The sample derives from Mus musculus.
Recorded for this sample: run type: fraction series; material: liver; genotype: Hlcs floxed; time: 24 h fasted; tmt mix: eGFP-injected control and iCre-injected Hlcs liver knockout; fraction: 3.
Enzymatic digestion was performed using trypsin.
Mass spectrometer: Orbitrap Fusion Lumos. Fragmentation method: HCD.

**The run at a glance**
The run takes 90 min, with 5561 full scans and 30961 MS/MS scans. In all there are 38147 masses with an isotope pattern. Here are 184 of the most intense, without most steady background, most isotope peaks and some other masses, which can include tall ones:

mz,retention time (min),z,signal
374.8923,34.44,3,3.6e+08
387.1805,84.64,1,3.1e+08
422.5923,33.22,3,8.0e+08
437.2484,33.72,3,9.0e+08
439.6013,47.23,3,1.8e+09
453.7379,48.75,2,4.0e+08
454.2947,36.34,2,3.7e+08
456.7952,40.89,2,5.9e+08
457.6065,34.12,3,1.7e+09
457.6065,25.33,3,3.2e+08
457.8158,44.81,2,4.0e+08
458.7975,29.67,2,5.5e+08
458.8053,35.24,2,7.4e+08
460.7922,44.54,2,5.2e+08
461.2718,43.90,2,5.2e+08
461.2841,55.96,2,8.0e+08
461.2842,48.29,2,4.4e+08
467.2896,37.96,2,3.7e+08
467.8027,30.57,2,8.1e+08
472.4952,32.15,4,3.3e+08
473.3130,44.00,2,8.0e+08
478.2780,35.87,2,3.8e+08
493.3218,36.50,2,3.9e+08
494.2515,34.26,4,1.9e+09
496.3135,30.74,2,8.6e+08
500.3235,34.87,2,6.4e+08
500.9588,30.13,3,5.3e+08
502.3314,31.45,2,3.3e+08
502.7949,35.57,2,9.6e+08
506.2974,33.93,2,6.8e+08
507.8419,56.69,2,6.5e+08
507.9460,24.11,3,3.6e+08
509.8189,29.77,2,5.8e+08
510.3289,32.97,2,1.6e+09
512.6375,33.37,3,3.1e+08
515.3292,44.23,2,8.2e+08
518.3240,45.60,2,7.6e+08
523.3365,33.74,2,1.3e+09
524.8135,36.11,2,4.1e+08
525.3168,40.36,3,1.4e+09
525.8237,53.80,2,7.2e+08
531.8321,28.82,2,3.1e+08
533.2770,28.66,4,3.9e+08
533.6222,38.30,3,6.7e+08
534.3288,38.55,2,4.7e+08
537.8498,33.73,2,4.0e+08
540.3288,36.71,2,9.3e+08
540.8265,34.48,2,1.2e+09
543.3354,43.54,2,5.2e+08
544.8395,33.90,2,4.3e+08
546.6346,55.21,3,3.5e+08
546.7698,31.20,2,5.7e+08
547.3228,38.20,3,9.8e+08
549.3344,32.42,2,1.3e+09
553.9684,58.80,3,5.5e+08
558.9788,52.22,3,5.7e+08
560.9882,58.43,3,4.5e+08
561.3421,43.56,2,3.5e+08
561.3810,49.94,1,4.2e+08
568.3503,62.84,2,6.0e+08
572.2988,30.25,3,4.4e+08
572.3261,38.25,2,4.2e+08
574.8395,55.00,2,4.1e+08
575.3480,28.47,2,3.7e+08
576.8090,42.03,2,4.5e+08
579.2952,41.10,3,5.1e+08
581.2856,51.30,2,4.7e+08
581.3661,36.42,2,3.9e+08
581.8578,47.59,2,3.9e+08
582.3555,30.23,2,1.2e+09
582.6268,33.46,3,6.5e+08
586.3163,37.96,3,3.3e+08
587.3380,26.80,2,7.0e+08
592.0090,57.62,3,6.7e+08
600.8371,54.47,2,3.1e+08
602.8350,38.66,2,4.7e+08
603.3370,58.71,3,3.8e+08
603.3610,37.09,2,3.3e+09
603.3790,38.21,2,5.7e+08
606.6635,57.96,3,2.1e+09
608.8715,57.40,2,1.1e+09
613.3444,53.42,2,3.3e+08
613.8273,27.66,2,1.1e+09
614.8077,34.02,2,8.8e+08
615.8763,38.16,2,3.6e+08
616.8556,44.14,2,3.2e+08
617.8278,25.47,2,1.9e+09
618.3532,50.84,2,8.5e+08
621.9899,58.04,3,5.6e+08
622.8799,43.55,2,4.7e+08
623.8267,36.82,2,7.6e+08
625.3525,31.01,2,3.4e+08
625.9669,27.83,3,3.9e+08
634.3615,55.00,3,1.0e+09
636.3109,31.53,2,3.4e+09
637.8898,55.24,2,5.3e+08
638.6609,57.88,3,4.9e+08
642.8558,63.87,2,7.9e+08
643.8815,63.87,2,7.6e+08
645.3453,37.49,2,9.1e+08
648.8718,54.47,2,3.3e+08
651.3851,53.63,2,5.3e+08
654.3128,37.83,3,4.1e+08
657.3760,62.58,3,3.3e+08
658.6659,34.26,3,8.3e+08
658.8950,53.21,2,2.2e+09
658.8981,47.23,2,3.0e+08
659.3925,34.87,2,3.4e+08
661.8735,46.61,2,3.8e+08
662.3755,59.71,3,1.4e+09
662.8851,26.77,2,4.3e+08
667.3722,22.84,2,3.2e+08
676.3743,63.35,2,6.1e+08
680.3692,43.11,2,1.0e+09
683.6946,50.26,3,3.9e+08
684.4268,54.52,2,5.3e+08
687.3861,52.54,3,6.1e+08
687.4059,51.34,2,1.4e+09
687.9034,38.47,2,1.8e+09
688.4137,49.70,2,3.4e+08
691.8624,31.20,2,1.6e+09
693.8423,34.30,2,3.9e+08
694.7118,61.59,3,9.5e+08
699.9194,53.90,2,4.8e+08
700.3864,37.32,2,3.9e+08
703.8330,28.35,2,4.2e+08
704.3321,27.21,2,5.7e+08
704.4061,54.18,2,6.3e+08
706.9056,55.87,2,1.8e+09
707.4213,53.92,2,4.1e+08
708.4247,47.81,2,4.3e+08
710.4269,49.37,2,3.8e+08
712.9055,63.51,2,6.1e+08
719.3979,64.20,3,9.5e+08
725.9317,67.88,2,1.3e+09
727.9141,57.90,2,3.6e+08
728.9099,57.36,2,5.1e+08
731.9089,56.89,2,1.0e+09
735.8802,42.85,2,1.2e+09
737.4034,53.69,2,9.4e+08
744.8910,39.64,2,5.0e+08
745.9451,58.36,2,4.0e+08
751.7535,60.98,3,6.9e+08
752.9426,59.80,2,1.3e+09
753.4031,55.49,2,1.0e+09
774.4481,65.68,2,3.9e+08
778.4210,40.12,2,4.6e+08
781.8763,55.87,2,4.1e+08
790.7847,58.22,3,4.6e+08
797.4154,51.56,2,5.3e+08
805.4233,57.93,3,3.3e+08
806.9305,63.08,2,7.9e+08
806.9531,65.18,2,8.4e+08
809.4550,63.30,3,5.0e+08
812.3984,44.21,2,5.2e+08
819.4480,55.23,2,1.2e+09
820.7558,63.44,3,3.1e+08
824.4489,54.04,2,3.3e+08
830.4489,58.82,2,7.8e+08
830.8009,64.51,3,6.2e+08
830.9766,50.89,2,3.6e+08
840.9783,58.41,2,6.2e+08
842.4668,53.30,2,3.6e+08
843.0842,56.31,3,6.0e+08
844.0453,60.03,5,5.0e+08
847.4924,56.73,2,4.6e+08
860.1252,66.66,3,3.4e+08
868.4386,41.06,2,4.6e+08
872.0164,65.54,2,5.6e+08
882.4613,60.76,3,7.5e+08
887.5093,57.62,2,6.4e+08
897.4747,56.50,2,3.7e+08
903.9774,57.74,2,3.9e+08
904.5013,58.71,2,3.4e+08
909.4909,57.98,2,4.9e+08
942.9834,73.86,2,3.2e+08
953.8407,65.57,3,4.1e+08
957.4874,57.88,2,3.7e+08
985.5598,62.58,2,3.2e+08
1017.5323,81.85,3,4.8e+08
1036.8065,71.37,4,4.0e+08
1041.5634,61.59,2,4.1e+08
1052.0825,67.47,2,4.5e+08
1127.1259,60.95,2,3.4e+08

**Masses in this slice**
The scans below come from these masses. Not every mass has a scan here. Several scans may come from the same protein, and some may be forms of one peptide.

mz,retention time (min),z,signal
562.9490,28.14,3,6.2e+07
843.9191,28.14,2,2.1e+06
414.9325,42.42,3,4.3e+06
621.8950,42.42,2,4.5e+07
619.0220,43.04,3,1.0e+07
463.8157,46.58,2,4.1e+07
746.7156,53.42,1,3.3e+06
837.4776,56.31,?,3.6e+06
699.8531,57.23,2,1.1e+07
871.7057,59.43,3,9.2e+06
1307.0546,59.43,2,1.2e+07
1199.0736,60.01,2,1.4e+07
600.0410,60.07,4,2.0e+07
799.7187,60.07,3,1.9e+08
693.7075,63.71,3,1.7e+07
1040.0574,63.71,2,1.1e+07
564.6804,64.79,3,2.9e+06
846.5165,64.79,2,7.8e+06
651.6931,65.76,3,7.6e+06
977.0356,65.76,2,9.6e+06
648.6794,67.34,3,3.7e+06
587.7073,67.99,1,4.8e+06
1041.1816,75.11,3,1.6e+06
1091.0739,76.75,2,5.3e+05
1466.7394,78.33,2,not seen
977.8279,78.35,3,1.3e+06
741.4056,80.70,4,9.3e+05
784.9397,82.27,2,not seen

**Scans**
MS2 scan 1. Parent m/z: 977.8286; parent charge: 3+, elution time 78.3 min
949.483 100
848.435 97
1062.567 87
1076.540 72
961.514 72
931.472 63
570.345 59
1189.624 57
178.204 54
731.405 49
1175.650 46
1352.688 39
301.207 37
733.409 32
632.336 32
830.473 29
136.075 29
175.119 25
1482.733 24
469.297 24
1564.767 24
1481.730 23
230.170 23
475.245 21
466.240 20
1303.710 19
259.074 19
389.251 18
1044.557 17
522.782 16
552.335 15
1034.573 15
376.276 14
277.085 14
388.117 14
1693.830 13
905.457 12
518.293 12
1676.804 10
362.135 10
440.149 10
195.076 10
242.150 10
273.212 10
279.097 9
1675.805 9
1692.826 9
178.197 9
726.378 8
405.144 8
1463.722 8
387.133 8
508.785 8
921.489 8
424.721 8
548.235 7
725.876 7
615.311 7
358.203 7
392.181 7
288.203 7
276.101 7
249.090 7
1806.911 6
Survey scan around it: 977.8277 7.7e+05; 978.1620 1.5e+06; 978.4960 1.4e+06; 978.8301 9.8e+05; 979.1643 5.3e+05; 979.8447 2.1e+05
Suggested sequence: [TMT6plex]-APATYDTLLQM[Oxidation]EYLDMVVNETLR
Probability: 0.99
From: Cytochrome P450 3A13 (Cyp3a13, Q64464)
Fragment ions: 175.119 [y1] | 288.203 [y2] | 389.251 [y3] | 518.293 [y4] | 632.336 [y5] | 731.405 [y6] | 830.473 [y7] | 961.514 [y8] | 1076.540 [y9] | 1189.624 [y10] | 1352.688 [y11] | 1481.730 [y12] | 301.207 [b1] | 469.297 [b3] | 570.345 [b4] | 733.409 [b5] | 848.435 [b6] | 949.483 [b7] | 1062.567 [b8] | 1175.650 [b9] | 1303.710 [b10] | 615.311 [y5-NH3] | 1463.722 [y12-H2O] | 1564.767 [y13-CH4SO] | 1692.826 [y14-CH4SO] | 552.335 [b4-H2O] | 931.472 [b7-H2O] | 1044.557 [b8-H2O] | 273.212 [a1] | 921.489 [a7] | 1034.573 [a8] | 242.150 [internal LQ] | 249.090 [internal M[Oxidation]E-CO] | 259.074 [internal M[Oxidation]E-H2O] | 276.101 [internal QM[Oxidation]] | 277.085 [internal M[Oxidation]E] | 279.097 [internal YD] | 387.133 [internal QM[Oxidation]E-H2O] | 392.181 [internal YLD] | 405.144 [internal QM[Oxidation]E] | 440.149 [internal M[Oxidation]EY] | 548.235 [internal PATYD] | 136.075 [imm Y] | 230.170 [tag ion] | 1482.733 [y12 isotope] | 1693.830 [y14-CH4SO isotope]

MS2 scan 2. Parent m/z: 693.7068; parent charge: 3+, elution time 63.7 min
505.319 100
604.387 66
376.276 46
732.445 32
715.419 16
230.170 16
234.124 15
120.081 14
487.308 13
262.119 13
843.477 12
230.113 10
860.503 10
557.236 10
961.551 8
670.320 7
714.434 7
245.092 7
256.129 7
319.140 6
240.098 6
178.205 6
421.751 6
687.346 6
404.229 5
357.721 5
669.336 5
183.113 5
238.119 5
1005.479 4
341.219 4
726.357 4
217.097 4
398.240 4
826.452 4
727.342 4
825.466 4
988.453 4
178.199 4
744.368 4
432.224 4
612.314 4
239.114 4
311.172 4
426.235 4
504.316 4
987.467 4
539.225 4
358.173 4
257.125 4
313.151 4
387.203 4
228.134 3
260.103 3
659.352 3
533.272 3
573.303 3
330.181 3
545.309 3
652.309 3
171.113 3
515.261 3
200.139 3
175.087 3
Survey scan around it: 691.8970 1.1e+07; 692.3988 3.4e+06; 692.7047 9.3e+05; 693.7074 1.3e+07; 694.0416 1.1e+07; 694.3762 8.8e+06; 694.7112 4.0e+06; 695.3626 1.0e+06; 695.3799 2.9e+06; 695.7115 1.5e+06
Suggested sequence: NFGPTGIGFGGLTQQVEK[TMT6plex]
Probability: 0.99
From: Cysteine and glycine-rich protein 3 (Csrp3, P50462)
Fragment ions: 376.276 [y1] | 505.319 [y2] | 604.387 [y3] | 732.445 [y4] | 860.503 [y5] | 961.551 [y6] | 262.119 [b2] | 319.140 [b3] | 687.346 [b7] | 744.368 [b8] | 1005.479 [b11] | 487.308 [y2-H2O] | 714.434 [y4-H2O] | 715.419 [y4-NH3] | 357.721 [y4-H2O++] | 843.477 [y5-NH3] | 421.751 [y5-H2O++] | 245.092 [b2-NH3] | 557.236 [b6-NH3] | 669.336 [b7-H2O] | 670.320 [b7-NH3] | 726.357 [b8-H2O] | 727.342 [b8-NH3] | 987.467 [b11-H2O] | 988.453 [b11-NH3] | 234.124 [a2] | 659.352 [a7] | 171.113 [internal GI] | 200.139 [internal QV-CO] | 228.134 [internal QV] | 230.113 [internal TQ] | 238.119 [internal GPT-H2O] | 256.129 [internal GPT] | 257.125 [internal QQ] | 313.151 [internal GPTG] | 358.173 [internal TQQ] | 426.235 [internal PTGIG] | 573.303 [internal PTGIGF] | 120.081 [imm F] | 230.170 [tag ion]

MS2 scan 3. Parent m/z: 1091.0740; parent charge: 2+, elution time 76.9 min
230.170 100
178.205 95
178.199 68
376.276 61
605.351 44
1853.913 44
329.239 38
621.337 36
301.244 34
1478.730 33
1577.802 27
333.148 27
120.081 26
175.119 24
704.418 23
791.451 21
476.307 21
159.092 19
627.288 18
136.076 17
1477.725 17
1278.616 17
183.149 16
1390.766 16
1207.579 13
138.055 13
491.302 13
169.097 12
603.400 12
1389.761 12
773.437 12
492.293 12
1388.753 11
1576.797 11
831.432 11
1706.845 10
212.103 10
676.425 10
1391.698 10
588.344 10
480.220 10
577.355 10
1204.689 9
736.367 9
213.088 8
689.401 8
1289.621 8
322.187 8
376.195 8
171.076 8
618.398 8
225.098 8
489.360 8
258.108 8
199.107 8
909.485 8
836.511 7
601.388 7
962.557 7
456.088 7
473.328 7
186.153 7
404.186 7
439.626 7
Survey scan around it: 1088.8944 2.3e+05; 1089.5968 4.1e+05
Suggested sequence: [TMT6plex]-VFEVSLADLQNDEVAFR
Probability: 0.99
From: Small ribosomal subunit protein eS1 (Rps3a, P97351)
Fragment ions: 175.119 [y1] | 322.187 [y2] | 492.293 [y4] | 621.337 [y5] | 736.367 [y6] | 1477.725 [y13] | 1576.797 [y14] | 329.239 [b1] | 476.307 [b2] | 605.351 [b3] | 704.418 [b4] | 791.451 [b5] | 376.195 [y3-NH3] | 773.437 [b5-H2O] | 301.244 [a1] | 577.355 [a3] | 676.425 [a4] | 120.081 [imm F] | 230.170 [tag ion]

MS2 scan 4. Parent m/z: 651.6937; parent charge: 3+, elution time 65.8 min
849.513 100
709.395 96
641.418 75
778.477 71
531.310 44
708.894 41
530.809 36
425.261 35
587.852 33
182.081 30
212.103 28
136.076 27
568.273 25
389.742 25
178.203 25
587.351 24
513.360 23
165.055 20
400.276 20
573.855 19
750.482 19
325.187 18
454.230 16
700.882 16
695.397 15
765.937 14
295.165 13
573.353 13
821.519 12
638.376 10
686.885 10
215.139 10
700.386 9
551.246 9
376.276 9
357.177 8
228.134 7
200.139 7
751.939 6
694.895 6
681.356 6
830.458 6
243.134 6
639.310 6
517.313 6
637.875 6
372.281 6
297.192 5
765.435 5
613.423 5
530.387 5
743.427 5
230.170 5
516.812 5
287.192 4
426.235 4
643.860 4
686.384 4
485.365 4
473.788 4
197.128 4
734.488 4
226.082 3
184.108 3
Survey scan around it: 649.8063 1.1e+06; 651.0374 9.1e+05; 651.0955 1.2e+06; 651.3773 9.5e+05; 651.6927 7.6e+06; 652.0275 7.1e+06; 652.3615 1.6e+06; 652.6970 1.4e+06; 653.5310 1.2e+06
Suggested sequence: [TMT6plex]-GIIQHAPNLENIELY
Probability: 0.99
From: Protein NDRG2 (Ndrg2, Q9QYG0)
Fragment ions: 182.081 [y1] | 295.165 [y2] | 287.192 [b1] | 400.276 [b2] | 513.360 [b3] | 641.418 [b4] | 778.477 [b5] | 389.742 [b5++] | 849.513 [b6] | 425.261 [b6++] | 473.788 [b7++] | 530.809 [b8++] | 587.351 [b9++] | 708.894 [b11++] | 765.435 [b12++] | 700.386 [b11-NH3++] | 372.281 [a2] | 485.365 [a3] | 613.423 [a4] | 750.482 [a5] | 821.519 [a6] | 184.108 [internal PN-CO] | 200.139 [internal NL-CO] | 212.103 [internal PN] | 215.139 [internal LE-CO] | 228.134 [internal NL] | 243.134 [internal LE] | 325.187 [internal PNL] | 357.177 [internal NLE] | 454.230 [internal PNLE] | 568.273 [internal PNLEN] | 681.356 [internal PNLENI] | 136.076 [imm Y] | 230.170 [tag ion] | 531.310 [b8++ isotope] | 587.852 [b9++ isotope] | 700.882 [b11-NH3++ isotope]

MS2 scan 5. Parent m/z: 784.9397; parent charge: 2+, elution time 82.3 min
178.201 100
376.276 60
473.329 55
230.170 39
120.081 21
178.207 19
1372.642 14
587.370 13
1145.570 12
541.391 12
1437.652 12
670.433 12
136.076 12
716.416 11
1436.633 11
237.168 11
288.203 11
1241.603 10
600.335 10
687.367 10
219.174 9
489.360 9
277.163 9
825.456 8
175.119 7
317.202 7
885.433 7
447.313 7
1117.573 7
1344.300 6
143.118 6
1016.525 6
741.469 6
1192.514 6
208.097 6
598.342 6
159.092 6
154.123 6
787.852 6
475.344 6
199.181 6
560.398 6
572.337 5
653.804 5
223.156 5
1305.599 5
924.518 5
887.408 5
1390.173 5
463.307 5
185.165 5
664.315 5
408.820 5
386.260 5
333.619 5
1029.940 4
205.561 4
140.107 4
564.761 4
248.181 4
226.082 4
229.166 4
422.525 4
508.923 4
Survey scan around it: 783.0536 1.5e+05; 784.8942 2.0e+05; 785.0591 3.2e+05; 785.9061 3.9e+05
Suggested sequence: unassigned

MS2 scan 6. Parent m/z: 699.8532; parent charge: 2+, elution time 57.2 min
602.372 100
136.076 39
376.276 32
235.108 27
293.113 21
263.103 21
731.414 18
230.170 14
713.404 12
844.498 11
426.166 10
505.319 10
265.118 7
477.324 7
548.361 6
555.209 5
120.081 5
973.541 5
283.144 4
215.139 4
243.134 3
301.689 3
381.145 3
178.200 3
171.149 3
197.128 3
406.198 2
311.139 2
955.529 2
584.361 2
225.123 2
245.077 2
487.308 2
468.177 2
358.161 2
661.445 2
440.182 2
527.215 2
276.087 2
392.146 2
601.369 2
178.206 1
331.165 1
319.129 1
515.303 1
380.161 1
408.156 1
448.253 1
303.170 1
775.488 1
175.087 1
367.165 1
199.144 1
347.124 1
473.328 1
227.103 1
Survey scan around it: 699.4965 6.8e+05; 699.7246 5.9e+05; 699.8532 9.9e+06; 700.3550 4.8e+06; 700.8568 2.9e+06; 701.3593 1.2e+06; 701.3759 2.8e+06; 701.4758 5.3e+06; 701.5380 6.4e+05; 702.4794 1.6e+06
Suggested sequence: DFYELEPEK[TMT6plex]
Probability: 0.99
From: Glycogen phosphorylase, brain form (Pygb, Q8CI94)
Fragment ions: 376.276 [y1] | 505.319 [y2] | 602.372 [y3] | 731.414 [y4] | 844.498 [y5] | 973.541 [y6] | 263.103 [b2] | 426.166 [b3] | 555.209 [b4] | 487.308 [y2-H2O] | 584.361 [y3-H2O] | 713.404 [y4-H2O] | 955.529 [y6-H2O] | 408.156 [b3-H2O] | 235.108 [a2] | 527.215 [a4] | 215.139 [internal EL-CO] | 225.123 [internal EL-H2O] | 227.103 [internal EP] | 243.134 [internal EL] | 265.118 [internal YE-CO] | 283.144 [internal FY-CO] | 293.113 [internal YE] | 311.139 [internal FY] | 406.198 [internal YEL] | 440.182 [internal FYE] | 120.081 [imm F] | 136.076 [imm Y] | 230.170 [tag ion]

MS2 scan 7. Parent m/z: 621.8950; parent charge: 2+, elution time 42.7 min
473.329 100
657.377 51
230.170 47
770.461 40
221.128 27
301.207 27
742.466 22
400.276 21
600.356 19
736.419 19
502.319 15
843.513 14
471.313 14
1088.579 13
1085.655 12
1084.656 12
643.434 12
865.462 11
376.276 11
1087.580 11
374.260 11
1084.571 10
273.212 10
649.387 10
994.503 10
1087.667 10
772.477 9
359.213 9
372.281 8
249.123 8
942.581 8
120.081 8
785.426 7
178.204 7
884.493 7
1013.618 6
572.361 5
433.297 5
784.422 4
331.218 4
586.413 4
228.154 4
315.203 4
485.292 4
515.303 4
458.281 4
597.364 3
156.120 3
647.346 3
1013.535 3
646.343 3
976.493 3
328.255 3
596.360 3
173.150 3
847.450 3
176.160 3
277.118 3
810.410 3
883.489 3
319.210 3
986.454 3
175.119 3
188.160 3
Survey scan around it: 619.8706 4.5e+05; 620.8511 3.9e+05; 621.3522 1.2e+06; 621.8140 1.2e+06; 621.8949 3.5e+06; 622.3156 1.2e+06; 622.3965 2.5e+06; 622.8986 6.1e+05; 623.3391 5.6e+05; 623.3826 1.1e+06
Suggested sequence: [TMT6plex]-AVAEGIPK[TMT6plex]
Probability: 0.99
From: Methylmalonyl-CoA mutase, mitochondrial (Mmut, P16332)
Fragment ions: 376.276 [y1] | 473.329 [y2] | 586.413 [y3] | 643.434 [y4] | 772.477 [y5] | 843.513 [y6] | 942.581 [y7] | 301.207 [b1] | 400.276 [b2] | 471.313 [b3] | 600.356 [b4] | 657.377 [b5] | 770.461 [b6] | 273.212 [a1] | 372.281 [a2] | 572.361 [a4] | 742.466 [a6] | 230.170 [tag ion]
Probably mixed in: [TMT6plex]-EVGMYGK[TMT6plex]/2 at m/z 621.35, with 433.297 [y2] | 458.281 [b2] | 515.303 [b3] | 596.360 [y3] | 646.343 [b4] | 784.422 [y5] | 883.489 [y6]

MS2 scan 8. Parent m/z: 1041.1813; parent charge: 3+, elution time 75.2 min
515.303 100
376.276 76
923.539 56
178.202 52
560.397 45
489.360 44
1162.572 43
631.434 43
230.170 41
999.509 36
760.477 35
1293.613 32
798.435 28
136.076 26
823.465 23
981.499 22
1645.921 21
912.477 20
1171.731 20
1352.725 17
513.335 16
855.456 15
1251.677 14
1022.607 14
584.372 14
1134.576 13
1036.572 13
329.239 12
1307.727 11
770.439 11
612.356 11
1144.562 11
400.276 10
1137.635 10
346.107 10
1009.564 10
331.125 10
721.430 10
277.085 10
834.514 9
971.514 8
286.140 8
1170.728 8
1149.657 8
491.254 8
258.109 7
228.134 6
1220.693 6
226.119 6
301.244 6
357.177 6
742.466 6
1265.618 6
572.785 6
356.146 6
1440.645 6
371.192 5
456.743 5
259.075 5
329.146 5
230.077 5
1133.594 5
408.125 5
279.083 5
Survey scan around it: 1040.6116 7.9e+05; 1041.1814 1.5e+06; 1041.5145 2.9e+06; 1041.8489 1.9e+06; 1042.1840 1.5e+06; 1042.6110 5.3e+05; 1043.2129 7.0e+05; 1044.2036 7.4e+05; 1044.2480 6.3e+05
Suggested sequence: [TMT6plex]-VADPWGGSYMM[Oxidation]ESLTNDVYEAALK[TMT6plex]
Probability: 0.98
From: Methylmalonyl-CoA mutase, mitochondrial (Mmut, P16332)
Fragment ions: 376.276 [y1] | 489.360 [y2] | 560.397 [y3] | 631.434 [y4] | 760.477 [y5] | 923.539 [y6] | 1022.607 [y7] | 1137.635 [y8] | 1251.677 [y9] | 1352.725 [y10] | 329.239 [b1] | 400.276 [b2] | 515.303 [b3] | 612.356 [b4] | 798.435 [b5] | 855.456 [b6] | 912.477 [b7] | 999.509 [b8] | 1162.572 [b9] | 1293.613 [b10] | 1440.645 [b11] | 742.466 [y5-H2O] | 981.499 [b8-H2O] | 1144.562 [b9-H2O] | 301.244 [a1] | 770.439 [a5] | 971.514 [a8] | 1134.576 [a9] | 1265.618 [a10] | 230.077 [internal ND] | 259.075 [internal M[Oxidation]E-H2O] | 277.085 [internal M[Oxidation]E] | 279.083 [internal MM[Oxidation]] | 329.146 [internal NDV] | 331.125 [internal TND] | 408.125 [internal MM[Oxidation]E] | 136.076 [imm Y] | 230.170 [tag ion]

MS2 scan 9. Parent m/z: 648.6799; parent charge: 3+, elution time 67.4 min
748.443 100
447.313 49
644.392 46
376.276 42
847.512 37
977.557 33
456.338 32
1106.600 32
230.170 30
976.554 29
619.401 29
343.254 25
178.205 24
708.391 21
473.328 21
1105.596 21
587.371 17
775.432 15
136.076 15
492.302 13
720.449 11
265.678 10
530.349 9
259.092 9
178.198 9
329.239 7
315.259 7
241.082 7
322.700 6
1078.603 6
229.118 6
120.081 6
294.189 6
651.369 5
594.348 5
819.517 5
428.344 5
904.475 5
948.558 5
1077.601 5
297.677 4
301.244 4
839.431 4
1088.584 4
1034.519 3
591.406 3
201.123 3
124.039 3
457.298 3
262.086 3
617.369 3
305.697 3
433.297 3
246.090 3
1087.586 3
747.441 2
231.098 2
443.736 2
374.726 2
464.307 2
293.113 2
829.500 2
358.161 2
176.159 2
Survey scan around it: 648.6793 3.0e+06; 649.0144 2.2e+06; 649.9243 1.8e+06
Suggested sequence: [TMT6plex]-LIYEVEEMGGM[Oxidation]AK[TMT6plex]
Probability: 0.99
From: Methylmalonyl-CoA mutase, mitochondrial (Mmut, P16332)
Fragment ions: 376.276 [y1] | 447.313 [y2] | 594.348 [y3] | 297.677 [y3++] | 651.369 [y4] | 708.391 [y5] | 839.431 [y6] | 343.254 [b1] | 456.338 [b2] | 619.401 [b3] | 748.443 [b4] | 847.512 [b5] | 976.554 [b6] | 1105.596 [b7] | 530.349 [y3-CH4SO] | 265.678 [y3-CH4SO++] | 587.371 [y4-CH4SO] | 644.392 [y5-CH4SO] | 775.432 [y6-CH4SO] | 904.475 [y7-CH4SO] | 829.500 [b5-H2O] | 1087.586 [b7-H2O] | 315.259 [a1] | 428.344 [a2] | 591.406 [a3] | 720.449 [a4] | 819.517 [a5] | 948.558 [a6] | 1077.601 [a7] | 201.123 [internal EV-CO] | 229.118 [internal EV] | 231.098 [internal EE-CO] | 241.082 [internal EE-H2O] | 246.090 [internal MGG] | 259.092 [internal EE] | 262.086 [internal GGM[Oxidation]] | 293.113 [internal YE] | 358.161 [internal EVE] | 136.076 [imm Y] | 230.170 [tag ion] | 977.557 [b6 isotope] | 1078.603 [a7 isotope]

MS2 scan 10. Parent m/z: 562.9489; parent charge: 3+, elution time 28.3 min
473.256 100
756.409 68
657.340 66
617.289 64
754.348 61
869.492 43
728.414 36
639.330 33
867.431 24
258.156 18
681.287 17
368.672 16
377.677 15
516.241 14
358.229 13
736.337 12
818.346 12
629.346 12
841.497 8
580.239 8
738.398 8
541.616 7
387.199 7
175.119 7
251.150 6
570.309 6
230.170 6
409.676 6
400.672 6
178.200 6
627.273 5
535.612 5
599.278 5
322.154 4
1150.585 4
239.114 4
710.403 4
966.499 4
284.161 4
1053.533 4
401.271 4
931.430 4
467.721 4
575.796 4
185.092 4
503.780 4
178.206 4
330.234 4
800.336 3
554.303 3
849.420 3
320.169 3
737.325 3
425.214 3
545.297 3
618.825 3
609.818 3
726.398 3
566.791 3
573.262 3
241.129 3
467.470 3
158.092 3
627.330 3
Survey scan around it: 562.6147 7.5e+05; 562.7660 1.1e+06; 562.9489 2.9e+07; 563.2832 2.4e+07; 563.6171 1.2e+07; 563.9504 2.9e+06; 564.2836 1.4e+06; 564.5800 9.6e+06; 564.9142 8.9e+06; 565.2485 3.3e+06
Suggested sequence: [TMT6plex]-QDPSVLHTEEM[Oxidation]R
Probability: 0.99
From: Hsc70-interacting protein (St13, Q99L47)
Fragment ions: 175.119 [y1] | 322.154 [y2] | 580.239 [y4] | 681.287 [y5] | 818.346 [y6] | 409.676 [y6++] | 931.430 [y7] | 358.229 [b1] | 473.256 [b2] | 570.309 [b3] | 657.340 [b4] | 756.409 [b5] | 869.492 [b6] | 503.780 [b7++] | 554.303 [b8++] | 618.825 [b9++] | 158.092 [y1-NH3] | 258.156 [y2-CH4SO] | 387.199 [y3-CH4SO] | 516.241 [y4-CH4SO] | 617.289 [y5-CH4SO] | 754.348 [y6-CH4SO] | 800.336 [y6-H2O] | 377.677 [y6-CH4SO++] | 400.672 [y6-H2O++] | 867.431 [y7-CH4SO] | 966.499 [y8-CH4SO] | 1053.533 [y9-CH4SO] | 1150.585 [y10-CH4SO] | 599.278 [y10-NH3++] | 639.330 [b4-H2O] | 738.398 [b5-H2O] | 545.297 [b8-H2O++] | 609.818 [b9-H2O++] | 330.234 [a1] | 629.346 [a4] | 728.414 [a5] | 841.497 [a6] | 541.616 [p-CH4SO+++] | 185.092 [internal PS] | 239.114 [internal HT] | 251.150 [internal LH] | 284.161 [internal PSV] | 230.170 [tag ion]

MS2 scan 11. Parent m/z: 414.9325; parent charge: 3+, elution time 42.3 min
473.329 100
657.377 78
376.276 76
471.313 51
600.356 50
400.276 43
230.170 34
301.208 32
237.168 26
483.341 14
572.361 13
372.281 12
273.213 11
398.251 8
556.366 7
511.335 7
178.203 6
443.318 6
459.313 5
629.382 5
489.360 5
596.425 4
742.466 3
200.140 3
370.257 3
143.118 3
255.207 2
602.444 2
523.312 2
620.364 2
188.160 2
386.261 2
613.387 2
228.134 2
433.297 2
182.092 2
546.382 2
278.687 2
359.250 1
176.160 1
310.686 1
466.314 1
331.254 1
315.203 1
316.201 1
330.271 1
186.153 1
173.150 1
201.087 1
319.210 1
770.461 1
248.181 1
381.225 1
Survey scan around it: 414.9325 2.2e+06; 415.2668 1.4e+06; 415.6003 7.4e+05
Same neutral mass as scan 7, in a different charge state and at about the same time. Shared peaks include that scan's b1, b2, b3, b4, b5, b6, y1 and y2.
Suggested sequence: [TMT6plex]-AVAEGIPK[TMT6plex]
Probability: 0.99
From: Methylmalonyl-CoA mutase, mitochondrial (Mmut, P16332)
Fragment ions: 376.276 [y1] | 473.329 [y2] | 237.168 [y2++] | 301.208 [b1] | 400.276 [b2] | 471.313 [b3] | 600.356 [b4] | 657.377 [b5] | 770.461 [b6] | 359.250 [y1-NH3] | 273.213 [a1] | 372.281 [a2] | 443.318 [a3] | 572.361 [a4] | 629.382 [a5] | 742.466 [a6] | 201.087 [internal AE] | 230.170 [tag ion]

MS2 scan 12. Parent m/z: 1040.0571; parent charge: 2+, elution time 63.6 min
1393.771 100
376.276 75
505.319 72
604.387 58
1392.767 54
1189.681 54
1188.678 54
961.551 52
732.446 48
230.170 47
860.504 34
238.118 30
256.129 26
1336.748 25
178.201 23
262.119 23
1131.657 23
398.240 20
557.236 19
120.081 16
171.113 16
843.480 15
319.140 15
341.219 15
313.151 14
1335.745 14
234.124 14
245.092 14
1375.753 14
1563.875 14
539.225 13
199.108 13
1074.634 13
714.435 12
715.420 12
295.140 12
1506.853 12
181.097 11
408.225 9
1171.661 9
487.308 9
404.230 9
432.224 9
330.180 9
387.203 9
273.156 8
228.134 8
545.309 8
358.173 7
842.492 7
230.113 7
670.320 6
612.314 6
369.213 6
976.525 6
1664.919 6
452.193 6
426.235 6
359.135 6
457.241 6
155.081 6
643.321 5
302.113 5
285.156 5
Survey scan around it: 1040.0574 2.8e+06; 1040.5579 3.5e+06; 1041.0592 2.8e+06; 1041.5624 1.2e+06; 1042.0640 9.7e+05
The same neutral mass as scan 2, in a different charge state and at about the same time. The peaks in common include that scan's b2, b3, y1, y2, y3, y4, y5 and y6.
Suggested sequence: NFGPTGIGFGGLTQQVEK[TMT6plex]
Probability: 0.99
From: Cysteine and glycine-rich protein 3 (Csrp3, P50462)
Fragment ions: 376.276 [y1] | 505.319 [y2] | 604.387 [y3] | 732.446 [y4] | 860.504 [y5] | 961.551 [y6] | 1074.634 [y7] | 1131.657 [y8] | 1188.678 [y9] | 1335.745 [y10] | 1392.767 [y11] | 262.119 [b2] | 319.140 [b3] | 487.308 [y2-H2O] | 714.435 [y4-H2O] | 715.420 [y4-NH3] | 842.492 [y5-H2O] | 843.480 [y5-NH3] | 1171.661 [y9-NH3] | 1375.753 [y11-NH3] | 245.092 [b2-NH3] | 302.113 [b3-NH3] | 557.236 [b6-NH3] | 670.320 [b7-NH3] | 234.124 [a2] | 155.081 [internal GP] | 171.113 [internal GI] | 181.097 [internal PT-H2O] | 199.108 [internal PT] | 228.134 [internal QV] | 230.113 [internal TQ] | 238.118 [internal GPT-H2O] | 256.129 [internal GPT] | 313.151 [internal GPTG] | 358.173 [internal TQQ] | 369.213 [internal PTGI] | 426.235 [internal PTGIG] | 457.241 [internal TQQV] | 120.081 [imm F] | 230.170 [tag ion] | 1189.681 [y9 isotope]

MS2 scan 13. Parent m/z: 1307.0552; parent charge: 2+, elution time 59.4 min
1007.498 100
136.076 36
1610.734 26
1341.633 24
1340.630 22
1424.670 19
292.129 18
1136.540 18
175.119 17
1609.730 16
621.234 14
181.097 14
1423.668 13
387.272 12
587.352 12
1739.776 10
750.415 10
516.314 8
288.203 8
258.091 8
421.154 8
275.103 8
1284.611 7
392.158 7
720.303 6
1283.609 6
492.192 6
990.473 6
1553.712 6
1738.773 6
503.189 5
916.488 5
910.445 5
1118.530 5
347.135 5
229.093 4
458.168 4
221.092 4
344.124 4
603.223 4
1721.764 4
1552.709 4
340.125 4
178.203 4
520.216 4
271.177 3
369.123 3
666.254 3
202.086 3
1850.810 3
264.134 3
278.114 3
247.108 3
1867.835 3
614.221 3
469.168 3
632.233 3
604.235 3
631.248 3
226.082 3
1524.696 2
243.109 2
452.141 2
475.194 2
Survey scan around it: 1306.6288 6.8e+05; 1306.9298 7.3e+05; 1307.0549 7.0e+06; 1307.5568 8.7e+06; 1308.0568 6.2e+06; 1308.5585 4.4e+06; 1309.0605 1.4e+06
Suggested sequence: YQYGGNQEGEM[Oxidation]GFEPC[Carbamidomethyl]YAEVLR
Probability: 0.99
From: Ectonucleoside triphosphate diphosphohydrolase 5 (Entpd5, Q9WUZ9)
Fragment ions: 175.119 [y1] | 288.203 [y2] | 387.272 [y3] | 516.314 [y4] | 587.352 [y5] | 750.415 [y6] | 910.445 [y7] | 1007.498 [y8] | 1136.540 [y9] | 1283.609 [y10] | 1340.630 [y11] | 292.129 [b2] | 271.177 [y2-NH3] | 990.473 [y8-NH3] | 1118.530 [y9-H2O] | 1423.668 [y12-CH4SO] | 1552.709 [y13-CH4SO] | 1609.730 [y14-CH4SO] | 1738.773 [y15-CH4SO] | 275.103 [b2-NH3] | 666.254 [b6-NH3] | 264.134 [a2] | 221.092 [internal YG] | 229.093 [internal GGN] | 243.109 [internal NQ] | 258.091 [internal PC[Carbamidomethyl]] | 278.114 [internal YGG] | 392.158 [internal YGGN] | 421.154 [internal PC[Carbamidomethyl]Y] | 492.192 [internal PC[Carbamidomethyl]YA] | 621.234 [internal PC[Carbamidomethyl]YAE] | 720.303 [internal PC[Carbamidomethyl]YAEV] | 136.076 [imm Y] | 1284.611 [y10 isotope] | 1341.633 [y11 isotope] | 1424.670 [y12-CH4SO isotope] | 1553.712 [y13-CH4SO isotope] | 1610.734 [y14-CH4SO isotope] | 1739.776 [y15-CH4SO isotope]

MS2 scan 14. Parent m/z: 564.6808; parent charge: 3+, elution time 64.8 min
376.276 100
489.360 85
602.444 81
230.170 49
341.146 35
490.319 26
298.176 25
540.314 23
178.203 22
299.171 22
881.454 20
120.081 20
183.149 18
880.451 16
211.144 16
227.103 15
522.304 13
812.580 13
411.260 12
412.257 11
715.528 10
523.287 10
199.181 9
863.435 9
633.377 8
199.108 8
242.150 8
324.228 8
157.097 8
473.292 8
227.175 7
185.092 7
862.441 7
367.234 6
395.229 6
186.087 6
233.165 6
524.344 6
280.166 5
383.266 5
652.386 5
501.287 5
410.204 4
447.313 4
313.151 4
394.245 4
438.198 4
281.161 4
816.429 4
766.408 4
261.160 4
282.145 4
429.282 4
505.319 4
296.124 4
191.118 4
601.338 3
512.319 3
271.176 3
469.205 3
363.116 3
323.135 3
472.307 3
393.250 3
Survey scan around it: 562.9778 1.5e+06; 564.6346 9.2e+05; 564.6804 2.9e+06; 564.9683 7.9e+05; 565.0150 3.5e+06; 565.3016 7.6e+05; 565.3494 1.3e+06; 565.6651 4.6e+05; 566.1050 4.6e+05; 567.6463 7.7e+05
Suggested sequence: QGLLQPENPLLLK[TMT6plex]
Probability: 0.99
From: Cytochrome P450 3A13 (Cyp3a13, Q64464)
Fragment ions: 376.276 [y1] | 489.360 [y2] | 602.444 [y3] | 715.528 [y4] | 812.580 [y5] | 186.087 [b2] | 299.171 [b3] | 412.257 [b4] | 540.314 [b5] | 766.408 [b7] | 880.451 [b8] | 281.161 [b3-H2O] | 282.145 [b3-NH3] | 394.245 [b4-H2O] | 395.229 [b4-NH3] | 522.304 [b5-H2O] | 523.287 [b5-NH3] | 862.441 [b8-H2O] | 271.176 [a3] | 512.319 [a5] | 183.149 [internal PL-CO] | 199.108 [internal PE-CO] | 199.181 [internal LL-CO] | 211.144 [internal PL] | 227.103 [internal PE] | 227.175 [internal LL] | 242.150 [internal LQ] | 323.135 [internal PEN-H2O] | 324.228 [internal PLL] | 341.146 [internal PEN] | 438.198 [internal PENP] | 469.205 [internal QPEN] | 230.170 [tag ion]

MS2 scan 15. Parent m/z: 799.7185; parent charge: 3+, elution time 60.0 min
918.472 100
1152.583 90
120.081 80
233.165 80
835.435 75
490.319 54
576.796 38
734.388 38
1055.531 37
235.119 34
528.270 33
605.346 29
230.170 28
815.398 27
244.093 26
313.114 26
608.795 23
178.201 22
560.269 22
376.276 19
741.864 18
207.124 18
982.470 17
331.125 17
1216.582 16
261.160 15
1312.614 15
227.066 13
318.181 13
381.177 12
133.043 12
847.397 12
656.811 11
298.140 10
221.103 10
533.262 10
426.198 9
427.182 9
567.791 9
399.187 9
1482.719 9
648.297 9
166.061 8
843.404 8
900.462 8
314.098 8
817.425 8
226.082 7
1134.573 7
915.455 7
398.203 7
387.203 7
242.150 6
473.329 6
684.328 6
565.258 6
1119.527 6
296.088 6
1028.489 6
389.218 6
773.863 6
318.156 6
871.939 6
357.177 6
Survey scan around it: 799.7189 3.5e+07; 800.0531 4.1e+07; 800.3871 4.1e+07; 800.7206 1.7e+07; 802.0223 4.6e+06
Suggested sequence: FIQDSIFGLC[Carbamidomethyl]PHM[Oxidation]TEDNK[TMT6plex]
Probability: 0.99
From: Protein disulfide-isomerase A3 (Pdia3, P27773)
Fragment ions: 376.276 [y1] | 490.319 [y2] | 605.346 [y3] | 734.388 [y4] | 835.435 [y5] | 982.470 [y6] | 1119.527 [y7] | 560.269 [y7++] | 1216.582 [y8] | 608.795 [y8++] | 773.863 [y11++] | 847.397 [y12++] | 261.160 [b2] | 389.218 [b3] | 817.425 [y5-H2O] | 918.472 [y6-CH4SO] | 1055.531 [y7-CH4SO] | 528.270 [y7-CH4SO++] | 1152.583 [y8-CH4SO] | 576.796 [y8-CH4SO++] | 1312.614 [y9-CH4SO] | 1482.719 [y11-CH4SO] | 741.864 [y11-CH4SO++] | 815.398 [y12-CH4SO++] | 233.165 [a2] | 313.114 [internal QDS-H2O] | 318.181 [internal IFG] | 331.125 [internal QDS] | 357.177 [internal IQD] | 120.081 [imm F] | 133.043 [imm C(cam)] | 230.170 [tag ion]

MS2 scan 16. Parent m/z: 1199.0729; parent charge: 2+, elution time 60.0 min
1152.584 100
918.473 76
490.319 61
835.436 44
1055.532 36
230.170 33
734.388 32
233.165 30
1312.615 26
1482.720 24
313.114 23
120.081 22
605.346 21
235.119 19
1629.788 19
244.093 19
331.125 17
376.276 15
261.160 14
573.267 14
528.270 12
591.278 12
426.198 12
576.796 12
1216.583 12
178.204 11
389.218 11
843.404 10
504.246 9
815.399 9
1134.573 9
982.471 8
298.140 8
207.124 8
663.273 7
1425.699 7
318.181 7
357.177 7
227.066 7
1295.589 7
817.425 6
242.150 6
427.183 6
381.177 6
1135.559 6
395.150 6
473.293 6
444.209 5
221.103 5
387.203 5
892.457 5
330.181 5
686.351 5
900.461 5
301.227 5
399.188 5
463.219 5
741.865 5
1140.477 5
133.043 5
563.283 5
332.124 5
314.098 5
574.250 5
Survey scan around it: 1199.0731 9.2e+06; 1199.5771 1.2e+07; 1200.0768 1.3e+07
The same neutral mass as scan 15, at another charge and at about the same time. Shared peaks include scan 15's b3, y1, y2, y3, y4, y5, y6 and y8.
Suggested sequence: FIQDSIFGLC[Carbamidomethyl]PHM[Oxidation]TEDNK[TMT6plex]
Probability: 0.99
From: Protein disulfide-isomerase A3 (Pdia3, P27773)
Fragment ions: 376.276 [y1] | 490.319 [y2] | 605.346 [y3] | 734.388 [y4] | 835.436 [y5] | 982.471 [y6] | 1216.583 [y8] | 261.160 [b2] | 389.218 [b3] | 504.246 [b4] | 591.278 [b5] | 473.293 [y2-NH3] | 817.425 [y5-H2O] | 918.473 [y6-CH4SO] | 1055.532 [y7-CH4SO] | 1152.584 [y8-CH4SO] | 1312.615 [y9-CH4SO] | 1425.699 [y10-CH4SO] | 1482.720 [y11-CH4SO] | 1629.788 [y12-CH4SO] | 573.267 [b5-H2O] | 574.250 [b5-NH3] | 686.351 [b6-H2O] | 233.165 [a2] | 563.283 [a5] | 313.114 [internal QDS-H2O] | 318.181 [internal IFG] | 331.125 [internal QDS] | 357.177 [internal IQD] | 395.150 [internal C[Carbamidomethyl]PH] | 444.209 [internal IQDS] | 463.219 [internal DSIF] | 120.081 [imm F] | 133.043 [imm C(cam)] | 230.170 [tag ion]

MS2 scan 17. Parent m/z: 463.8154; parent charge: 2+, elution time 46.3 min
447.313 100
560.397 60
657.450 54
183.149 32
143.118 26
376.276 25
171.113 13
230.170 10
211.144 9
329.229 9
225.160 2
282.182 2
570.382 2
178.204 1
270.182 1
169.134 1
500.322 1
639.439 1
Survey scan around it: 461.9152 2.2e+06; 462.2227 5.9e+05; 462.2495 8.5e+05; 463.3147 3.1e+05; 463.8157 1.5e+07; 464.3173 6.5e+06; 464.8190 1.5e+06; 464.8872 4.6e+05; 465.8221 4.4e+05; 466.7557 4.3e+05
Suggested sequence: GIVPLAK[TMT6plex]
Probability: 0.99
From: Protein disulfide-isomerase A3 (Pdia3, P27773)
Fragment ions: 376.276 [y1] | 447.313 [y2] | 560.397 [y3] | 657.450 [y4] | 329.229 [y4++] | 171.113 [b2] | 270.182 [b3] | 639.439 [y4-H2O] | 143.118 [a2] | 183.149 [internal PL-CO] | 211.144 [internal PL] | 282.182 [internal PLA] | 230.170 [tag ion]

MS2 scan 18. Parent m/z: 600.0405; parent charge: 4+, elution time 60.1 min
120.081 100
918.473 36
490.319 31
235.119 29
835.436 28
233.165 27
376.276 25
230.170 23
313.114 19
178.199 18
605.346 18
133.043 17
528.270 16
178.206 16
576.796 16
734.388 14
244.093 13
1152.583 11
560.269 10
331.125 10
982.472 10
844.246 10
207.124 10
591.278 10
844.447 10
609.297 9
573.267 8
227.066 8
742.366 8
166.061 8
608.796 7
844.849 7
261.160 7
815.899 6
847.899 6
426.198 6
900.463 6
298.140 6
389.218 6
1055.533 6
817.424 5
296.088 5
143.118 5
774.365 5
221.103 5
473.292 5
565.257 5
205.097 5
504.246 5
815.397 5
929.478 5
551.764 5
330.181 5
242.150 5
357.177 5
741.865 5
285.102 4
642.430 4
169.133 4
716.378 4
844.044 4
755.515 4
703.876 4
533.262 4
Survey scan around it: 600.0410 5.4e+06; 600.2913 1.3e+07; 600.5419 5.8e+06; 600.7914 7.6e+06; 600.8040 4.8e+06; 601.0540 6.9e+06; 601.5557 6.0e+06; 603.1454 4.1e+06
The same neutral mass as scan 15, in a different charge state and at about the same time. Shared peaks include that scan's y1, y2, y3, y4, y5, y6, y7++ and y8++.
Suggested sequence: FIQDSIFGLC[Carbamidomethyl]PHM[Oxidation]TEDNK[TMT6plex]
Probability: 0.98
From: Protein disulfide-isomerase A3 (Pdia3, P27773)
Fragment ions: 376.276 [y1] | 490.319 [y2] | 605.346 [y3] | 734.388 [y4] | 835.436 [y5] | 982.472 [y6] | 560.269 [y7++] | 608.796 [y8++] | 261.160 [b2] | 389.218 [b3] | 504.246 [b4] | 591.278 [b5] | 473.292 [y2-NH3] | 716.378 [y4-H2O] | 817.424 [y5-H2O] | 918.473 [y6-CH4SO] | 1055.533 [y7-CH4SO] | 528.270 [y7-CH4SO++] | 1152.583 [y8-CH4SO] | 576.796 [y8-CH4SO++] | 573.267 [b5-H2O] | 233.165 [a2] | 205.097 [internal FG] | 207.124 [internal PH-CO] | 235.119 [internal PH] | 242.150 [internal IQ] | 244.093 [internal QD] | 285.102 [internal HM[Oxidation]] | 313.114 [internal QDS-H2O] | 331.125 [internal QDS] | 357.177 [internal IQD] | 120.081 [imm F] | 133.043 [imm C(cam)] | 230.170 [tag ion] | 609.297 [y8++ isotope]

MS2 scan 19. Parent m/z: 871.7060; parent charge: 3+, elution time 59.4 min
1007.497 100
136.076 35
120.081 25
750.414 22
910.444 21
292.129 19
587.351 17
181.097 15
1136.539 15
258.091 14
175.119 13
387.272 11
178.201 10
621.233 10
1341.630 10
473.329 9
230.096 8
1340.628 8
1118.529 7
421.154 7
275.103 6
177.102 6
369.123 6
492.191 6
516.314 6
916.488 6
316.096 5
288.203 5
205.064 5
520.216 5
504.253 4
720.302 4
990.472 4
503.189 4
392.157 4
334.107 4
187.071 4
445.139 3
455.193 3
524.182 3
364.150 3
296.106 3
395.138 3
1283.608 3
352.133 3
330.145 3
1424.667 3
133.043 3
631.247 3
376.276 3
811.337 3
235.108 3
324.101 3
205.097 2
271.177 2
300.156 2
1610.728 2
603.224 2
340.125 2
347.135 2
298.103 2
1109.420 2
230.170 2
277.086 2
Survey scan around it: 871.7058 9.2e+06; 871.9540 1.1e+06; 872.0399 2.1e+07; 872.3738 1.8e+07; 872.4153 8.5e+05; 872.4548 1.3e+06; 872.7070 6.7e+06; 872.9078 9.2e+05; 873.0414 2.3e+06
The same neutral mass as scan 13, at another charge and at about the same time. Recurring here: that scan's y4, y5, y6, y7, y8, y9, y10 and y11.
Suggested sequence: YQYGGNQEGEM[Oxidation]GFEPC[Carbamidomethyl]YAEVLR
Probability: 0.99
From: Ectonucleoside triphosphate diphosphohydrolase 5 (Entpd5, Q9WUZ9)
Fragment ions: 175.119 [y1] | 288.203 [y2] | 387.272 [y3] | 516.314 [y4] | 587.351 [y5] | 750.414 [y6] | 910.444 [y7] | 1007.497 [y8] | 504.253 [y8++] | 1136.539 [y9] | 1283.608 [y10] | 1340.628 [y11] | 292.129 [b2] | 455.193 [b3] | 811.337 [b7] | 271.177 [y2-NH3] | 990.472 [y8-NH3] | 1118.529 [y9-H2O] | 275.103 [b2-NH3] | 1109.420 [b10-NH3] | 177.102 [internal GF-CO] | 187.071 [internal EG] | 205.064 [internal M[Oxidation]G] | 205.097 [internal GF] | 230.096 [internal PC[Carbamidomethyl]-CO] | 235.108 [internal YA] | 258.091 [internal PC[Carbamidomethyl]] | 277.086 [internal EM[Oxidation]] | 296.106 [internal C[Carbamidomethyl]Y-CO] | 300.156 [internal AEV] | 316.096 [internal GEM[Oxidation]-H2O] | 324.101 [internal C[Carbamidomethyl]Y] | 334.107 [internal GEM[Oxidation]] | 352.133 [internal M[Oxidation]GF] | 364.150 [internal YAE] | 392.157 [internal YGGN] | 395.138 [internal C[Carbamidomethyl]YA] | 421.154 [internal PC[Carbamidomethyl]Y] | 492.191 [internal PC[Carbamidomethyl]YA] | 524.182 [internal C[Carbamidomethyl]YAE] | 621.233 [internal PC[Carbamidomethyl]YAE] | 720.302 [internal PC[Carbamidomethyl]YAEV] | 120.081 [imm F] | 133.043 [imm C(cam)] | 136.076 [imm Y] | 1341.630 [y11 isotope]

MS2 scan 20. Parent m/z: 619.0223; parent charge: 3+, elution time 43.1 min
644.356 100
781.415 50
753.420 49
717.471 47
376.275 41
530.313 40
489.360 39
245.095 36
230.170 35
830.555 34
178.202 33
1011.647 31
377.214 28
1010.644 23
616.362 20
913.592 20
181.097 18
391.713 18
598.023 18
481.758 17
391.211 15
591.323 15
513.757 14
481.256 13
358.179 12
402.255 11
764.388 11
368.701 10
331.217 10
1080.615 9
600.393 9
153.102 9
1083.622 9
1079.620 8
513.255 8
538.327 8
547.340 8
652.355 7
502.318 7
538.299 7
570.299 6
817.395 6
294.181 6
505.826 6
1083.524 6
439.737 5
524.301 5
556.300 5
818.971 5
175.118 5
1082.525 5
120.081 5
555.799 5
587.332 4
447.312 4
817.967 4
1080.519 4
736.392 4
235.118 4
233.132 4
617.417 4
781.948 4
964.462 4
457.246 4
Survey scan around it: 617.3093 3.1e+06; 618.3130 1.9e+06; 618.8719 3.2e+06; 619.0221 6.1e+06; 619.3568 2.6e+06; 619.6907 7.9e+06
Suggested sequence: [TMT6plex]-TAQNHPM[Oxidation]LVELK[TMT6plex]
Probability: 0.99
From: U6 snRNA-associated Sm-like protein LSm4 (Lsm4, Q9QXA5)
Fragment ions: 376.275 [y1] | 489.360 [y2] | 717.471 [y4] | 830.555 [y5] | 331.217 [b1] | 402.255 [b2] | 530.313 [b3] | 644.356 [b4] | 781.415 [b5] | 391.211 [b5++] | 439.737 [b6++] | 513.255 [b7++] | 600.393 [y3-H2O] | 913.592 [y6-CH4SO] | 1010.644 [y7-CH4SO] | 764.388 [b5-NH3] | 502.318 [a3] | 616.362 [a4] | 753.420 [a5] | 235.118 [internal HP] | 245.095 [internal PM[Oxidation]] | 358.179 [internal PM[Oxidation]L] | 457.246 [internal PM[Oxidation]LV] | 230.170 [tag ion]

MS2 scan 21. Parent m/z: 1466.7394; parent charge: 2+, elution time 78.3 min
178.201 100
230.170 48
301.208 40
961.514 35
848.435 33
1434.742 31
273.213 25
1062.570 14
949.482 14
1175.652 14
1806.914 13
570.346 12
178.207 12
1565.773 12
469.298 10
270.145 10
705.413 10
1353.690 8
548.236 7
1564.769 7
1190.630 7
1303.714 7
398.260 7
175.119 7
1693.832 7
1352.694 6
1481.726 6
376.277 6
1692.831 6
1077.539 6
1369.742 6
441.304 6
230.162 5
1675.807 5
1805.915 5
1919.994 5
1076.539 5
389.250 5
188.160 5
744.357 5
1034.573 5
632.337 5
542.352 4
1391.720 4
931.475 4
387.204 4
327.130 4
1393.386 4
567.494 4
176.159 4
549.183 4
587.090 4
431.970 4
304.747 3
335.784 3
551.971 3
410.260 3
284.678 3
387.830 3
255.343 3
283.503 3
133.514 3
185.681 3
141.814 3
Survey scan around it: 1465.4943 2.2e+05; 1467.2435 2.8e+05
Suggested sequence: [TMT6plex]-APATYDTLLQM[Oxidation]EYLDMVVNETLR selected as M+1
Probability: 0.99
From: Cytochrome P450 3A13 (Cyp3a13, Q64464)
Fragment ions: 175.119 [y1] | 389.250 [y3] | 632.337 [y5] | 961.514 [y8] | 1076.539 [y9] | 1352.694 [y11] | 1481.726 [y12] | 301.208 [b1] | 398.260 [b2] | 469.298 [b3] | 570.346 [b4] | 848.435 [b6] | 949.482 [b7] | 1062.570 [b8] | 1175.652 [b9] | 1303.714 [b10] | 1564.769 [y13-CH4SO] | 1692.831 [y14-CH4SO] | 1805.915 [y15-CH4SO] | 931.475 [b7-H2O] | 273.213 [a1] | 441.304 [a3] | 542.352 [a4] | 1034.573 [a8] | 270.145 [internal PAT] | 548.236 [internal PATYD] | 230.170 [tag ion] | 1077.539 [y9 isotope] | 1353.690 [y11 isotope] | 1565.773 [y13-CH4SO isotope] | 1693.832 [y14-CH4SO isotope] | 1806.914 [y15-CH4SO isotope]

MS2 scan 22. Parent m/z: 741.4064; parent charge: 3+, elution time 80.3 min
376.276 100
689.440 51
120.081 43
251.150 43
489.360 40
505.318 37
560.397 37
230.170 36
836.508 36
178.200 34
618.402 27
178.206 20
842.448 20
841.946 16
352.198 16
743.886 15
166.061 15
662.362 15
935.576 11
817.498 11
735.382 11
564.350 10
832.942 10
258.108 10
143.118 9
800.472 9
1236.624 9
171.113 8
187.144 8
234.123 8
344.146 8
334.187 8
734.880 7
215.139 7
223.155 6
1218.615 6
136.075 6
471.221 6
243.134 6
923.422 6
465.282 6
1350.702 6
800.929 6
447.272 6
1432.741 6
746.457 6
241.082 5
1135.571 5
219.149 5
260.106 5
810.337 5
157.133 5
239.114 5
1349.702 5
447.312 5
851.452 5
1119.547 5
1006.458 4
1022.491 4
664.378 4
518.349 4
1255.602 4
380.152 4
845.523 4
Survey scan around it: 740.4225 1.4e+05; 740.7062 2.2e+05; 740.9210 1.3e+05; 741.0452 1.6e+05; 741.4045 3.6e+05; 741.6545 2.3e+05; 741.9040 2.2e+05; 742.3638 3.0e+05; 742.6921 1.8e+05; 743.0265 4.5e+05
Suggested sequence: no reliable match

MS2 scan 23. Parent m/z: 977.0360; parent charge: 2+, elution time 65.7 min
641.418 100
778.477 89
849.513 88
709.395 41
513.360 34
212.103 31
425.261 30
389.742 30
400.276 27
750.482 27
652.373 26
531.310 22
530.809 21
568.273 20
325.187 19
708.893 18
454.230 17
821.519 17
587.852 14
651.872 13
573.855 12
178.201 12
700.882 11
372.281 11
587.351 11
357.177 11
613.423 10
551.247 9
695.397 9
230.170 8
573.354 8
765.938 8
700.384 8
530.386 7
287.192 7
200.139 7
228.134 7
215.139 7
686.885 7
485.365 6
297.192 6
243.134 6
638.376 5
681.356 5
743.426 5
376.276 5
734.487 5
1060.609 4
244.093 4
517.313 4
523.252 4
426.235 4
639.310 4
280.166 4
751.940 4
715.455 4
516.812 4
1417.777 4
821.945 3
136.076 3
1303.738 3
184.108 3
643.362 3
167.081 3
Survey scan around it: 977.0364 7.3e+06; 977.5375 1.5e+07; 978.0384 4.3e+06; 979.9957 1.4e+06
The same neutral mass as scan 4, at another charge and at about the same time. Recurring here: scan 4's b2, b3, b4, b5, b6, b8++, b9++ and b11++.
Suggested sequence: [TMT6plex]-GIIQHAPNLENIELY
Probability: 0.99
From: Protein NDRG2 (Ndrg2, Q9QYG0)
Fragment ions: 287.192 [b1] | 400.276 [b2] | 513.360 [b3] | 641.418 [b4] | 778.477 [b5] | 849.513 [b6] | 1060.609 [b8] | 530.809 [b8++] | 587.351 [b9++] | 651.872 [b10++] | 708.893 [b11++] | 643.362 [b10-NH3++] | 700.384 [b11-NH3++] | 372.281 [a2] | 485.365 [a3] | 613.423 [a4] | 750.482 [a5] | 821.519 [a6] | 184.108 [internal PN-CO] | 200.139 [internal NL-CO] | 212.103 [internal PN] | 215.139 [internal LE-CO] | 228.134 [internal NL] | 243.134 [internal LE] | 244.093 [internal EN] | 325.187 [internal PNL] | 357.177 [internal NLE] | 454.230 [internal PNLE] | 568.273 [internal PNLEN] | 681.356 [internal PNLENI] | 136.076 [imm Y] | 230.170 [tag ion] | 531.310 [b8++ isotope] | 587.852 [b9++ isotope] | 700.882 [b11-NH3++ isotope]

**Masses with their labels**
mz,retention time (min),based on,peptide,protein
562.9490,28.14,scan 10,[TMT6plex]-QDPSVLHTEEM[Oxidation]R,St13
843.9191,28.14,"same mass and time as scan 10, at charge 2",[TMT6plex]-QDPSVLHTEEM[Oxidation]R,St13
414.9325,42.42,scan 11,[TMT6plex]-AVAEGIPK[TMT6plex],Mmut
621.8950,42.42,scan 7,[TMT6plex]-AVAEGIPK[TMT6plex],Mmut
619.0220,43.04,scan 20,[TMT6plex]-TAQNHPM[Oxidation]LVELK[TMT6plex],Lsm4
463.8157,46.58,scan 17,GIVPLAK[TMT6plex],Pdia3
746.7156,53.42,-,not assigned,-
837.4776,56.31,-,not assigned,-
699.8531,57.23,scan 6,DFYELEPEK[TMT6plex],Pygb
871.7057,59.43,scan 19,YQYGGNQEGEM[Oxidation]GFEPC[Carbamidomethyl]YAEVLR,Entpd5
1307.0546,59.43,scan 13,YQYGGNQEGEM[Oxidation]GFEPC[Carbamidomethyl]YAEVLR,Entpd5
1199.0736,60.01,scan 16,FIQDSIFGLC[Carbamidomethyl]PHM[Oxidation]TEDNK[TMT6plex],Pdia3
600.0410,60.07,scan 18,FIQDSIFGLC[Carbamidomethyl]PHM[Oxidation]TEDNK[TMT6plex],Pdia3
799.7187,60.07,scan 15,FIQDSIFGLC[Carbamidomethyl]PHM[Oxidation]TEDNK[TMT6plex],Pdia3
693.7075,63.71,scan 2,NFGPTGIGFGGLTQQVEK[TMT6plex],Csrp3
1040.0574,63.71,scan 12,NFGPTGIGFGGLTQQVEK[TMT6plex],Csrp3
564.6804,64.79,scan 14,QGLLQPENPLLLK[TMT6plex],Cyp3a13
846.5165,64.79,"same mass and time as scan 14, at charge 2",QGLLQPENPLLLK[TMT6plex],Cyp3a13
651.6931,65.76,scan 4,[TMT6plex]-GIIQHAPNLENIELY,Ndrg2
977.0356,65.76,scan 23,[TMT6plex]-GIIQHAPNLENIELY,Ndrg2
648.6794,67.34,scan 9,[TMT6plex]-LIYEVEEMGGM[Oxidation]AK[TMT6plex],Mmut
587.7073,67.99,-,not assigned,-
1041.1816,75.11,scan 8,[TMT6plex]-VADPWGGSYMM[Oxidation]ESLTNDVYEAALK[TMT6plex],Mmut
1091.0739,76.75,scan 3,[TMT6plex]-VFEVSLADLQNDEVAFR,Rps3a
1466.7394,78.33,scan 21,[TMT6plex]-APATYDTLLQM[Oxidation]EYLDMVVNETLR selected as M+1,Cyp3a13
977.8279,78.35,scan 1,[TMT6plex]-APATYDTLLQM[Oxidation]EYLDMVVNETLR,Cyp3a13
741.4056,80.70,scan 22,not assigned,-
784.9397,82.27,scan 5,not assigned,-

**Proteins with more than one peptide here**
- Scans 1, 14 and 21: 2 peptides of Cytochrome P450 3A13 (Cyp3a13, Q64464). These scans cover residues 343-365 and 480-492 of its 503 residues.
- Scans 7, 8, 9 and 11: 3 peptides of Methylmalonyl-CoA mutase, mitochondrial (Mmut, P16332). These scans cover residues 419-463 of its 748 residues.
- Scans 15, 16, 17 and 18: 2 peptides of Protein disulfide-isomerase A3 (Pdia3, P27773). These scans cover residues 76-82 and 235-252 of its 505 residues.